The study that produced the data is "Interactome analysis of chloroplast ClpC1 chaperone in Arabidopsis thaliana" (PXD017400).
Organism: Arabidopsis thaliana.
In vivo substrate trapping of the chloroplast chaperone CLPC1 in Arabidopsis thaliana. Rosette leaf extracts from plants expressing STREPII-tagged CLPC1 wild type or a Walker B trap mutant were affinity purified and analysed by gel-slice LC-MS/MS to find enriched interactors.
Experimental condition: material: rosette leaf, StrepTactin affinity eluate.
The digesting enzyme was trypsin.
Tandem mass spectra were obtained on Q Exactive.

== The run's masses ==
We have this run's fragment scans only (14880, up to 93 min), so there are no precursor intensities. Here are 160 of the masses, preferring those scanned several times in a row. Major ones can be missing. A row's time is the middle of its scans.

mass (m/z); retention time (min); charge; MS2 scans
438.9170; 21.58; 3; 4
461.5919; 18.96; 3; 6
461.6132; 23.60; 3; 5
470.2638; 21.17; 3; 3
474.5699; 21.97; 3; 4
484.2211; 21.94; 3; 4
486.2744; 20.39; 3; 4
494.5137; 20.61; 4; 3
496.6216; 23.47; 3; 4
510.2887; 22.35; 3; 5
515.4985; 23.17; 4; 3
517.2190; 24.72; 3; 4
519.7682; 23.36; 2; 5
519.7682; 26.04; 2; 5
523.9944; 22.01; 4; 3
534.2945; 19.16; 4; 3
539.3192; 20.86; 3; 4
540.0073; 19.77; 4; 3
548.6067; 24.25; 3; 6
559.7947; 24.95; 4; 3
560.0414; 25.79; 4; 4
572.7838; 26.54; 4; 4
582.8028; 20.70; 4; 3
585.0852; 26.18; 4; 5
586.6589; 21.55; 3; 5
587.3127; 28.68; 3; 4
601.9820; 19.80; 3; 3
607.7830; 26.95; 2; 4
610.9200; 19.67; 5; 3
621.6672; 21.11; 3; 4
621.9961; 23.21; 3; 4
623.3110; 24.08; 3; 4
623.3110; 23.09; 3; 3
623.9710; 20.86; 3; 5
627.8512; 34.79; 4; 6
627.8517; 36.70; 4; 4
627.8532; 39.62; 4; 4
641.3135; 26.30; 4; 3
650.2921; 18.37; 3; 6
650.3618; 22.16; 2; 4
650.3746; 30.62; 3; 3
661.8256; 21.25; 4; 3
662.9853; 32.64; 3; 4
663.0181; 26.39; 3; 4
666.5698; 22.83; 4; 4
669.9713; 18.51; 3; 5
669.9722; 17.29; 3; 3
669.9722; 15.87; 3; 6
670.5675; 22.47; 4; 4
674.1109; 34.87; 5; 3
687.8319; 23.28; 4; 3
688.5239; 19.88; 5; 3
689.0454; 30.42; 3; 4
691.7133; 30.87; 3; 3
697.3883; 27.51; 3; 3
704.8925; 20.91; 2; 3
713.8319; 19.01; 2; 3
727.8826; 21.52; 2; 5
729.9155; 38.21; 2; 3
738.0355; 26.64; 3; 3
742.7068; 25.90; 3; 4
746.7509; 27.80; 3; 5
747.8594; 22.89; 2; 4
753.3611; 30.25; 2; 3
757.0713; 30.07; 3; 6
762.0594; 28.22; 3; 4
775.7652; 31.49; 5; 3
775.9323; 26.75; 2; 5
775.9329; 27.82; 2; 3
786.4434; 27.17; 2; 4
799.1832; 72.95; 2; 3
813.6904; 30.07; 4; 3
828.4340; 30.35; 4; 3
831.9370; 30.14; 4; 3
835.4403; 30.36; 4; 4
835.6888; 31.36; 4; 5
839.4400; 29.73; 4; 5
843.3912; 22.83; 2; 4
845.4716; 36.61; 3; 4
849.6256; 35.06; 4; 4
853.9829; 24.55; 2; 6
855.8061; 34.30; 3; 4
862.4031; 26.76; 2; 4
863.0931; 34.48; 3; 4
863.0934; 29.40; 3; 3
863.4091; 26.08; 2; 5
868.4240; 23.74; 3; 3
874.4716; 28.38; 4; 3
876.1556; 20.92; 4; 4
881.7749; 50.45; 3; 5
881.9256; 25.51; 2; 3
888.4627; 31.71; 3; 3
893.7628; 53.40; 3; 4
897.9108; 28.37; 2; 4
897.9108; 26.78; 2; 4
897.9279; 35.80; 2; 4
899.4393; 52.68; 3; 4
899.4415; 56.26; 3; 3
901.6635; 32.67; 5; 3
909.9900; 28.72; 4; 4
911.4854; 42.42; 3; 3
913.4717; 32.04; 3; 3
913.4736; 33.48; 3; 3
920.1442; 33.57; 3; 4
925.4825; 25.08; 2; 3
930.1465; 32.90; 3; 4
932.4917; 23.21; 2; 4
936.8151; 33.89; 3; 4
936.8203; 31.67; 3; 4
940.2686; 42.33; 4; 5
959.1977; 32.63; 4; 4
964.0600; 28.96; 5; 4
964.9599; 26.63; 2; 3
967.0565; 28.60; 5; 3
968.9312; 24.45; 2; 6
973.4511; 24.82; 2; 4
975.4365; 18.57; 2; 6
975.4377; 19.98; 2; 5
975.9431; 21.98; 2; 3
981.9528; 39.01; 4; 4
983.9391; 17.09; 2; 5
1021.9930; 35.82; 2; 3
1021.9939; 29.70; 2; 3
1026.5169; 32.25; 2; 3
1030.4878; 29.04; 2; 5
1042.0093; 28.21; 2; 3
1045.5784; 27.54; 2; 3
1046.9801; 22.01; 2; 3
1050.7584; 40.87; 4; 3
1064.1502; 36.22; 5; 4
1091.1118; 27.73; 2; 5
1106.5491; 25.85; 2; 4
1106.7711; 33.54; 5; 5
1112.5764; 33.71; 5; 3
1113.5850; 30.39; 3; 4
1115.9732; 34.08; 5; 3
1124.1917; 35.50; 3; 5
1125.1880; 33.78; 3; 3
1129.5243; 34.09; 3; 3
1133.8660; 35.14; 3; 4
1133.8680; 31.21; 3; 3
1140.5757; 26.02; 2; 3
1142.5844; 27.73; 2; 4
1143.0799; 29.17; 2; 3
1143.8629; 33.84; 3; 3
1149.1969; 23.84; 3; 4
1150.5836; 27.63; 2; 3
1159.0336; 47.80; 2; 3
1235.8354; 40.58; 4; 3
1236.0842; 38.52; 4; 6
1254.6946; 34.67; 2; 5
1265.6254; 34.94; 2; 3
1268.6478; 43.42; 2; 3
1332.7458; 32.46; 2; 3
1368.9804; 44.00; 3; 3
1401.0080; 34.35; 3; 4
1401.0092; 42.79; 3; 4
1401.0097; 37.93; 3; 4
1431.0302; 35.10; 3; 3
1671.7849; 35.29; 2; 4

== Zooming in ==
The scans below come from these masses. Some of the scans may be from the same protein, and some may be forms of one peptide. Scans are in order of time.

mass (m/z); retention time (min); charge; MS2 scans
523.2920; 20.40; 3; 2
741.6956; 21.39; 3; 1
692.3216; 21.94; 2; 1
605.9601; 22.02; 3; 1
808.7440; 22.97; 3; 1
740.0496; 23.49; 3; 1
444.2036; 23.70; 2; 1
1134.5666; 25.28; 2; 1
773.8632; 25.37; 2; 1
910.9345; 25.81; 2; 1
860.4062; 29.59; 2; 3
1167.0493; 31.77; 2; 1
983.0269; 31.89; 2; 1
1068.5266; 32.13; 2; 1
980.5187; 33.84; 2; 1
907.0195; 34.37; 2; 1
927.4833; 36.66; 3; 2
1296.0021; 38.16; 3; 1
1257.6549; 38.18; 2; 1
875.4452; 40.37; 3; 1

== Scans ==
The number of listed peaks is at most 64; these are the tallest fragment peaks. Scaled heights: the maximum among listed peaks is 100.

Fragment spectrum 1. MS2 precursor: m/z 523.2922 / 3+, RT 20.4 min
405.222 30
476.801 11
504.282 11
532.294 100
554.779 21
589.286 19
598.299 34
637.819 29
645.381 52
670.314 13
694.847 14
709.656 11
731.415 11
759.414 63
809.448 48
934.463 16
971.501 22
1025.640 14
Potential peptides:
1. RVFEINPDHSIIK (very high, 99%)
From: Heat shock protein 90-6, mitochondrial (HSP90-6, F4JFN3)
Peak assignments:
m/z 405.222: y7²⁺
m/z 532.294: b4
m/z 554.779: b9²⁺
m/z 589.286: b10-H2O²⁺
m/z 598.299: b10²⁺
m/z 645.381: b5
m/z 759.414: b6
m/z 809.448: y7
m/z 971.501: b8

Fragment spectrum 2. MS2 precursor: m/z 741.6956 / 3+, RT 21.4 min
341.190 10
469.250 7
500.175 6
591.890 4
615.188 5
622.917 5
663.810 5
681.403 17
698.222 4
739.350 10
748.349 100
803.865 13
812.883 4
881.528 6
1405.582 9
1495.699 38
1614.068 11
Potential peptides:
1. LGTVVEEPGDDDDTVLVQHGK (high, 90%)
From: Smr domain-containing protein (AN1_LOCUS5513, A0A654EMT5)
Peak assignments:
m/z 341.190: y3
m/z 469.250: y4
m/z 615.188: internal PGDDDD
m/z 681.403: y6
m/z 739.350: y14-H2O²⁺
m/z 748.349: y14²⁺
m/z 803.865: y15-H2O²⁺
m/z 812.883: y15²⁺
m/z 881.528: y8
m/z 1495.699: y14

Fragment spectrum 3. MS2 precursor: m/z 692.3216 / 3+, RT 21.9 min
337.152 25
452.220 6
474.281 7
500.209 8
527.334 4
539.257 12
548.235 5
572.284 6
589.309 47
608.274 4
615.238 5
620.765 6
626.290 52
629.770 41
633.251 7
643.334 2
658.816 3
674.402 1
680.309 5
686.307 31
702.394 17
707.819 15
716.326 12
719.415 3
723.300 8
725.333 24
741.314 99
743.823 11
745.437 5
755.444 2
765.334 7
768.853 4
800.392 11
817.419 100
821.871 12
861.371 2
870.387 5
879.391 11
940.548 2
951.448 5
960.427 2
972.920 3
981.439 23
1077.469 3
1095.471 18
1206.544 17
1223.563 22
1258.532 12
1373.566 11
Potential peptides: unidentified

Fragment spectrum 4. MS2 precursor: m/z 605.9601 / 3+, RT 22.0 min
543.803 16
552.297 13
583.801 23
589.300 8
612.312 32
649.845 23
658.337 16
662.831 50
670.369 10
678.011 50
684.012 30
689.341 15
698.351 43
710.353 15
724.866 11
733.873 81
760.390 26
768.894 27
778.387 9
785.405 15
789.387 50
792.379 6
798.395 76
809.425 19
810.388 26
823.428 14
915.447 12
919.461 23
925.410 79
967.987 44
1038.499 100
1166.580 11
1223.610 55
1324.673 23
Potential peptides:
1. GYEAATGKIDEELEYK (very high, 99%)
From: Subtilisin-like protease SBT1.3 (SBT1.3, Q9FLI4)
Peak assignments:
m/z 552.297: y4
m/z 583.801: y9²⁺
m/z 612.312: y10²⁺
m/z 662.831: y11²⁺
m/z 689.341: b13²⁺
m/z 698.351: y12²⁺
m/z 724.866: y13-H2O²⁺
m/z 733.873: y13²⁺
m/z 778.387: b8
m/z 789.387: y14-H2O²⁺
m/z 792.379: y6-H2O
m/z 798.395: y14²⁺
m/z 810.388: y6
m/z 925.410: y7
m/z 1038.499: y8
m/z 1166.580: y9
m/z 1223.610: y10
m/z 1324.673: y11

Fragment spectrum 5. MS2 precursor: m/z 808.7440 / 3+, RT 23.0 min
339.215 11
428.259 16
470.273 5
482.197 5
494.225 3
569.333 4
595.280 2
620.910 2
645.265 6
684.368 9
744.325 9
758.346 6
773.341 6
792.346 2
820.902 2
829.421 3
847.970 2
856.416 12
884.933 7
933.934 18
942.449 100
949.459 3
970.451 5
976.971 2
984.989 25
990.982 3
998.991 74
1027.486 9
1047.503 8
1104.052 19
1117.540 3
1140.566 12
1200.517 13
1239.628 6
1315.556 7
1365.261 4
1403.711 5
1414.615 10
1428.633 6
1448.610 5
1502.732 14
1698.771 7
Potential peptides:
1. GKGQVVDGDNGIVYTHQDIPIQA (very high, 99%)
From: Delta-1-pyrroline-5-carboxylate synthase A (P5CSA, P54887)
Peak assignments:
m/z 428.259: y4
m/z 470.273: b5
m/z 482.197: internal THQD
m/z 569.333: b6
m/z 684.368: b7
m/z 820.902: b16²⁺
m/z 856.416: b9
m/z 884.933: b17²⁺
m/z 933.934: b18-NH3²⁺
m/z 942.449: b18²⁺
m/z 970.451: b10
m/z 998.991: b19²⁺
m/z 1027.486: b11
m/z 1047.503: b20²⁺
m/z 1104.052: b21²⁺
m/z 1140.566: b12
m/z 1239.628: b13

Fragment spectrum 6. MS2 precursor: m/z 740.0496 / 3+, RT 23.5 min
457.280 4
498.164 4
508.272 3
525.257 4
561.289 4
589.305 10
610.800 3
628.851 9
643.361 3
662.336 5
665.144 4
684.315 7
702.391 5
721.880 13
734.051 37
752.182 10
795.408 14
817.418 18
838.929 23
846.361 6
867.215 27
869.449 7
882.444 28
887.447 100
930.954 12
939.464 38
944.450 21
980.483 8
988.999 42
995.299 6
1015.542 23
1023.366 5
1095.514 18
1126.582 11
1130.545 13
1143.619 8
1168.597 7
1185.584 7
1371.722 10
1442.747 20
Potential peptides:
1. QLVNSSFADLQKPQTELDGK (very high, 99%)
From: Delta-1-pyrroline-5-carboxylate synthase A (P5CSA, P54887)
Peak assignments:
m/z 508.272: y9²⁺
m/z 561.289: y5
m/z 628.851: y11²⁺
m/z 662.336: y6
m/z 721.880: y13²⁺
m/z 734.051: precursor-H2O³⁺
m/z 795.408: y14²⁺
m/z 838.929: y15²⁺
m/z 882.444: y16²⁺
m/z 887.447: y8
m/z 930.954: y17-NH3²⁺
m/z 939.464: y17²⁺
m/z 944.450: b9-H2O
m/z 980.483: y18-NH3²⁺
m/z 988.999: y18²⁺
m/z 1015.542: y9
m/z 1126.582: y10-NH3
m/z 1185.584: b11-H2O
m/z 1371.722: y12
m/z 1442.747: y13

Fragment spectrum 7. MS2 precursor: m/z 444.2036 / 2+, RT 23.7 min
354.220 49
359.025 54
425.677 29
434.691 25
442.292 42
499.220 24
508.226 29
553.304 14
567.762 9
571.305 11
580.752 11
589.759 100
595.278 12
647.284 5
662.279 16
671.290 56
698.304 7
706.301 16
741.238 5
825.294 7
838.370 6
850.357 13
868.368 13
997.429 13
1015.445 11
Potential peptides: unassigned

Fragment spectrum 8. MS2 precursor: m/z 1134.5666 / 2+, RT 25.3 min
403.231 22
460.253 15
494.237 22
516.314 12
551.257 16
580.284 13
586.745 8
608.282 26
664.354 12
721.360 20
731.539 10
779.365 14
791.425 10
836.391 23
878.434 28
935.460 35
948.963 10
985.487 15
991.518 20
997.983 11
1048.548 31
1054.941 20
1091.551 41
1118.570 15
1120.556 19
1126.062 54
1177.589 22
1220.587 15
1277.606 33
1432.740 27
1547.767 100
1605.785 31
Potential peptides:
1. LGE[+57.0215]HNIDVLEGNEQFINAAK (very low, 20%)
2. LGEH[+57.0215]NIDVLEGNEQFINAAK (very low, 15%)
The fragments leave the site open.
From: Trypsin (P00761, Sus scrofa), a common contaminant, if the peptide is right
Peak assignments for the first candidate:
m/z 403.231: y4
m/z 494.237: b4
m/z 516.314: y5
m/z 551.257: internal E[+57.0215]HNI
m/z 580.284: b10-H2O²⁺
m/z 608.282: b5
m/z 721.360: b6
m/z 836.391: b7
m/z 935.460: b8
m/z 1048.548: b9
m/z 1091.551: y10
m/z 1126.062: precursor-NH3²⁺
m/z 1177.589: b10
m/z 1220.587: y11
m/z 1432.740: y13
m/z 1547.767: y14

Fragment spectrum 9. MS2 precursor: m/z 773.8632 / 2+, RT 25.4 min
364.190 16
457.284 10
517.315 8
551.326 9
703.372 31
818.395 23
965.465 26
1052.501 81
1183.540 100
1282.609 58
Potential peptides:
1. TYVMSFDGETLQR (very high, 99%)
From: Alanine-tRNA ligase, putative (DUF760) (At1g48450, Q9LP80)
Peak assignments:
m/z 364.190: b3
m/z 517.315: y4
m/z 703.372: y6
m/z 818.395: y7
m/z 965.465: y8
m/z 1052.501: y9
m/z 1183.540: y10
m/z 1282.609: y11

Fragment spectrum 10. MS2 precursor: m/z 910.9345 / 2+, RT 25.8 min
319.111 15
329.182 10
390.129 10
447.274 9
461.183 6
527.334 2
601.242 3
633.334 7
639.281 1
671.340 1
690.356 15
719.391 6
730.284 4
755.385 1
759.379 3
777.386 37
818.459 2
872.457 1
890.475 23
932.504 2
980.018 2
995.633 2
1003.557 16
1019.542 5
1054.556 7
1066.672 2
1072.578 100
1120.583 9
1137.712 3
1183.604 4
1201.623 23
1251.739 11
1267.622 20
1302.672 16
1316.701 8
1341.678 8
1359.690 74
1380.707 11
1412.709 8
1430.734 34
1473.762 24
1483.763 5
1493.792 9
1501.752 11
Potential peptides: none found
Some peaks fit a peptide that may have been co-isolated: NTLLIM[+15.9949]TSNVGSSVIEK (2+, m/z 911.48): b3 329.182, y7 719.391, y8 818.459, y9 932.504, y10 1019.542, y11 1120.583, y12 1267.622, y13 1380.707, y14 1493.792

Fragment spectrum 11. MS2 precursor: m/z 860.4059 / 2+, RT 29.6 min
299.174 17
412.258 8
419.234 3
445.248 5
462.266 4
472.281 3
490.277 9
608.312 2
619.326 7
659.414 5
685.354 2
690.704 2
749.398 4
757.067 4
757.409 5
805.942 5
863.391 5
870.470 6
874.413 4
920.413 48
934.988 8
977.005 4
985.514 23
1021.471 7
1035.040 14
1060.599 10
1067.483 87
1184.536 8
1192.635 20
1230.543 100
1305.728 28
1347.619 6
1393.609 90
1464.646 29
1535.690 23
Potential peptides: none found

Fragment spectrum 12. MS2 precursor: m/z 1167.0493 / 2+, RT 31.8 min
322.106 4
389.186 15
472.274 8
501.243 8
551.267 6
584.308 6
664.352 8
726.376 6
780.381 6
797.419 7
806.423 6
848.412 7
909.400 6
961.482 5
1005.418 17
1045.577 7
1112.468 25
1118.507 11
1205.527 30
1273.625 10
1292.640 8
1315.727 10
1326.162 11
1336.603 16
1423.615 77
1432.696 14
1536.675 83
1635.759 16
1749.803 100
Potential peptides:
1. AIADNVNVLSMSLGGGMSDYYR (high, 90%)
From: Subtilisin-like protease SBT1.7 (SBT1.7, O65351)
Peak assignments:
m/z 389.186: internal MSLG
m/z 501.243: y3
m/z 584.308: b6
m/z 780.381: b8-NH3
m/z 797.419: b8
m/z 1005.418: y9
m/z 1118.507: y10
m/z 1205.527: y11
m/z 1423.615: y13
m/z 1536.675: y14
m/z 1635.759: y15
m/z 1749.803: y16

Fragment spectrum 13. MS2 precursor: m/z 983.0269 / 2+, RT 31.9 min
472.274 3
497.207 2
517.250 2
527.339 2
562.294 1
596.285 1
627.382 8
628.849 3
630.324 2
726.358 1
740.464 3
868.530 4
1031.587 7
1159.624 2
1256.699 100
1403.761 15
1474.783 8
Potential peptides:
1. VIYDAFPQYQLPEIIR (high, 90%)
From: DExH-box ATP-dependent RNA helicase DExH1 (At2g35920, F4ILR7)
Peak assignments:
m/z 562.294: b5
m/z 627.382: y5
m/z 628.849: y10²⁺
m/z 630.324: internal PQYQL
m/z 740.464: y6
m/z 868.530: y7
m/z 1031.587: y8
m/z 1256.699: y10
m/z 1403.761: y11
m/z 1474.783: y12

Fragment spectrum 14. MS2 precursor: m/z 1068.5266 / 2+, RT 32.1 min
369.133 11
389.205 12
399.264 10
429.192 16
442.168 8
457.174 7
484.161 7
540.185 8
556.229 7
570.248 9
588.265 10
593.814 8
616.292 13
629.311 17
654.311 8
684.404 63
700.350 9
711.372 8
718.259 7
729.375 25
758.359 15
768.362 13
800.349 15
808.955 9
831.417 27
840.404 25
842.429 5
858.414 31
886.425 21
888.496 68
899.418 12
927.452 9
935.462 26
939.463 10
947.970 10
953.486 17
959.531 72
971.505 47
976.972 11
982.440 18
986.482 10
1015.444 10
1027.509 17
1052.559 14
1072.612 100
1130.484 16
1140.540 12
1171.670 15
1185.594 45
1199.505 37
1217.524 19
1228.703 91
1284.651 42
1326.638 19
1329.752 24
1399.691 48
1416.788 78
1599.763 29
Potential peptides:
1. GLEEC[+57.0215]MSTGVLAGFPVVDVR (high, 90%)
From: Elongation factor G, chloroplastic (CPEFG, Q9SI75)
Peak assignments:
m/z 429.192: b4
m/z 684.404: y6
m/z 888.496: y8
m/z 959.531: y9
m/z 1072.612: y10
m/z 1171.670: y11
m/z 1228.703: y12
m/z 1329.752: y13
m/z 1416.788: y14

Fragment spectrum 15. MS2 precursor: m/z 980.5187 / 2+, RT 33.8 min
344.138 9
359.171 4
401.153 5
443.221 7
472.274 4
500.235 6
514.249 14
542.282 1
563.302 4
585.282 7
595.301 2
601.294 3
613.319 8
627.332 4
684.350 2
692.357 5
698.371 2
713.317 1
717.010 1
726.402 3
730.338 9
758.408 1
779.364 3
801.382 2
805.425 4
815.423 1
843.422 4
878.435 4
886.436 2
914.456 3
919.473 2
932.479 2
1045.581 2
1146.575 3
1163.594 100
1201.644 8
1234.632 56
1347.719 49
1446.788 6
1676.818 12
Potential peptides:
1. AVIDDVLAPFNLEEISSK (very high, 99%)
From: MA3 DOMAIN-CONTAINING TRANSLATION REGULATORY FACTOR 3 (MRF3, Q8W4Q4)
Peak assignments:
m/z 359.171: internal PFN
m/z 514.249: b5
m/z 563.302: y5
m/z 595.301: b6-H2O
m/z 601.294: internal PFNLE
m/z 613.319: b6
m/z 692.357: y6
m/z 726.402: b7
m/z 730.338: internal PFNLEE
m/z 805.425: y7
m/z 919.473: y8
m/z 1146.575: y10-NH3
m/z 1163.594: y10
m/z 1234.632: y11
m/z 1347.719: y12
m/z 1446.788: y13
m/z 1676.818: y15

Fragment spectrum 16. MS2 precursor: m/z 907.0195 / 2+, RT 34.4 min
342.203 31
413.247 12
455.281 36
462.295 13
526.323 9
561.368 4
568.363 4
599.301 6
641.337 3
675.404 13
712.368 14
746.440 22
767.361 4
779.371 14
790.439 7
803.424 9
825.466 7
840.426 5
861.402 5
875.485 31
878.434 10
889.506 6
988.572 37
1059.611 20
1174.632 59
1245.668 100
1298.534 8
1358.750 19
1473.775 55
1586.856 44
Potential peptides:
1. ILLDIADALEANVTTIK (very high, 99%)
From: Delta-1-pyrroline-5-carboxylate synthase A (P5CSA, P54887)
Peak assignments:
m/z 342.203: internal LLD
m/z 455.281: b4
m/z 462.295: y4
m/z 561.368: y5
m/z 568.363: b5
m/z 675.404: y6
m/z 746.440: y7
m/z 825.466: b8
m/z 875.485: y8
m/z 988.572: y9
m/z 1059.611: y10
m/z 1174.632: y11
m/z 1245.668: y12
m/z 1358.750: y13
m/z 1473.775: y14
m/z 1586.856: y15

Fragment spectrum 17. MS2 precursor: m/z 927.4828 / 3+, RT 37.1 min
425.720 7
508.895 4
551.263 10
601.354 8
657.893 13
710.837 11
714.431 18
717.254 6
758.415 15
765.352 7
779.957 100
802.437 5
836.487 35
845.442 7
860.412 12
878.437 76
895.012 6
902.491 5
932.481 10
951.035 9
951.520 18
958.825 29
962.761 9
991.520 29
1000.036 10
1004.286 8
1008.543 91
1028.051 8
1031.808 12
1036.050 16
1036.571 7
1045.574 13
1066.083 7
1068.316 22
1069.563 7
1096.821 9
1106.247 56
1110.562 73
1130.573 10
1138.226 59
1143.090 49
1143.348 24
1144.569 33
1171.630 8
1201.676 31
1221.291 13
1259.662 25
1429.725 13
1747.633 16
Potential peptides: unknown

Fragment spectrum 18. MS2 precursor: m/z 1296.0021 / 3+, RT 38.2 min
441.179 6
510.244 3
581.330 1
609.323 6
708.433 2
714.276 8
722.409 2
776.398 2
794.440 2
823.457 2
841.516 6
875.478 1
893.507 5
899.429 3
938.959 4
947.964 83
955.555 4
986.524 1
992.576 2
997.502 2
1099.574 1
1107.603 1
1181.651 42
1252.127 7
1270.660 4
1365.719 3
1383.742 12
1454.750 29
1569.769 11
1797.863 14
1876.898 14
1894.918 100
Potential peptides:
1. GVQPLLDAVVDYLPSPVEVPPMN[+0.9840]GTDPENPEITIIR (high, 90%)
From: Elongation factor G, chloroplastic (CPEFG, Q9SI75)
Peak assignments:
m/z 441.179: internal PPMN[+0.9840]
m/z 609.323: internal PSPVEV
m/z 794.440: b8
m/z 841.516: y7
m/z 893.507: b9
m/z 899.429: y16²⁺
m/z 938.959: y17-H2O²⁺
m/z 947.964: y17²⁺
m/z 955.555: y8
m/z 992.576: b10
m/z 997.502: y18²⁺
m/z 1107.603: b11
m/z 1181.651: y10
m/z 1252.127: y23²⁺
m/z 1270.660: b12
m/z 1383.742: b13
m/z 1454.750: y13
m/z 1569.769: y14
m/z 1797.863: y16
m/z 1876.898: y17-H2O
m/z 1894.918: y17

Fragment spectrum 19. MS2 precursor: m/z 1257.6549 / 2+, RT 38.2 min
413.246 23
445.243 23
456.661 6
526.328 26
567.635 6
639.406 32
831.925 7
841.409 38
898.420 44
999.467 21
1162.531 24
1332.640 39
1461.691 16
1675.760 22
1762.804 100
Potential peptides:
1. ADLLILLSDVEGLYTGPPSDPNSK (very high, 99%)
From: Delta-1-pyrroline-5-carboxylate synthase A (P5CSA, P54887)
Peak assignments:
m/z 413.246: b4
m/z 445.243: y4
m/z 526.328: b5
m/z 639.406: b6
m/z 841.409: y8
m/z 898.420: y9
m/z 999.467: y10
m/z 1162.531: y11
m/z 1332.640: y13
m/z 1461.691: y14
m/z 1675.760: y16
m/z 1762.804: y17

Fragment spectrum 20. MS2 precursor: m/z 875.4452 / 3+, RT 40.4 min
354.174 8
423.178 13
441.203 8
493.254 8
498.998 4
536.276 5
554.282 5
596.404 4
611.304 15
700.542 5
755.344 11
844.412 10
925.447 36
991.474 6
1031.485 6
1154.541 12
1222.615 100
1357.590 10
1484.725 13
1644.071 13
Potential peptides:
1. [-17.0265]-QLESIGFVGVQNFPTVGLFDGNFR (high, 90%)
From: AT5G66420 protein (At5g66420, Q9FJZ7)
Peak assignments:
m/z 441.203: b4
m/z 493.254: y4
m/z 536.276: b5-H2O
m/z 554.282: b5
m/z 611.304: b6
m/z 755.344: y6
m/z 925.447: y8
m/z 1222.615: y11

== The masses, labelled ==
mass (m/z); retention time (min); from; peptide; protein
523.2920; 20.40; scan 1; RVFEINPDHSIIK; HSP90-6
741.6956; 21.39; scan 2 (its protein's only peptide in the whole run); LGTVVEEPGDDDDTVLVQHGK; Smr domain-containing protein (A0A654EMT5) (rests on one peptide)
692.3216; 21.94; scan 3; unlabelled; -
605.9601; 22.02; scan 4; GYEAATGKIDEELEYK; SBT1.3
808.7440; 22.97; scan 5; GKGQVVDGDNGIVYTHQDIPIQA; P5CSA
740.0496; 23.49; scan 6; QLVNSSFADLQKPQTELDGK; P5CSA
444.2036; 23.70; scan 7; unlabelled; -
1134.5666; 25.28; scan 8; LGE[+57.0215]HNIDVLEGNEQFINAAK (only a guess); Trypsin (P00761) of Sus scrofa, a contaminant, if the peptide is right
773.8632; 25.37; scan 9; TYVMSFDGETLQR; Alanine-tRNA ligase, putative (DUF760) (Q9LP80)
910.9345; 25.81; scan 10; unlabelled; -
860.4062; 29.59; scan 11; unlabelled; -
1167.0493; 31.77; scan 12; AIADNVNVLSMSLGGGMSDYYR; SBT1.7
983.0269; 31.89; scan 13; VIYDAFPQYQLPEIIR; At2g35920
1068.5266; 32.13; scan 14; GLEEC[+57.0215]MSTGVLAGFPVVDVR; CPEFG
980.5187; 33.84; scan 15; AVIDDVLAPFNLEEISSK; MRF3
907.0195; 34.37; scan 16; ILLDIADALEANVTTIK; P5CSA
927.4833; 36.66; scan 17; unlabelled; -
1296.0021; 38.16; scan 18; GVQPLLDAVVDYLPSPVEVPPMN[+0.9840]GTDPENPEITIIR; CPEFG
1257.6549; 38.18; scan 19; ADLLILLSDVEGLYTGPPSDPNSK; P5CSA
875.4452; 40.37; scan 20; [-17.0265]-QLESIGFVGVQNFPTVGLFDGNFR; AT5G66420 protein (Q9FJZ7)

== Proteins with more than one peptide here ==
- Scans 5, 6, 16 and 19: 4 peptides of Delta-1-pyrroline-5-carboxylate synthase A (P5CSA, P54887). These scans cover residues 74-93, 189-212, 320-336 and 695-717 of its 717 residues.
- Scans 14 and 18: 2 peptides of Elongation factor G, chloroplastic (CPEFG, Q9SI75). These scans cover residues 353-388 and 631-650 of its 783 residues.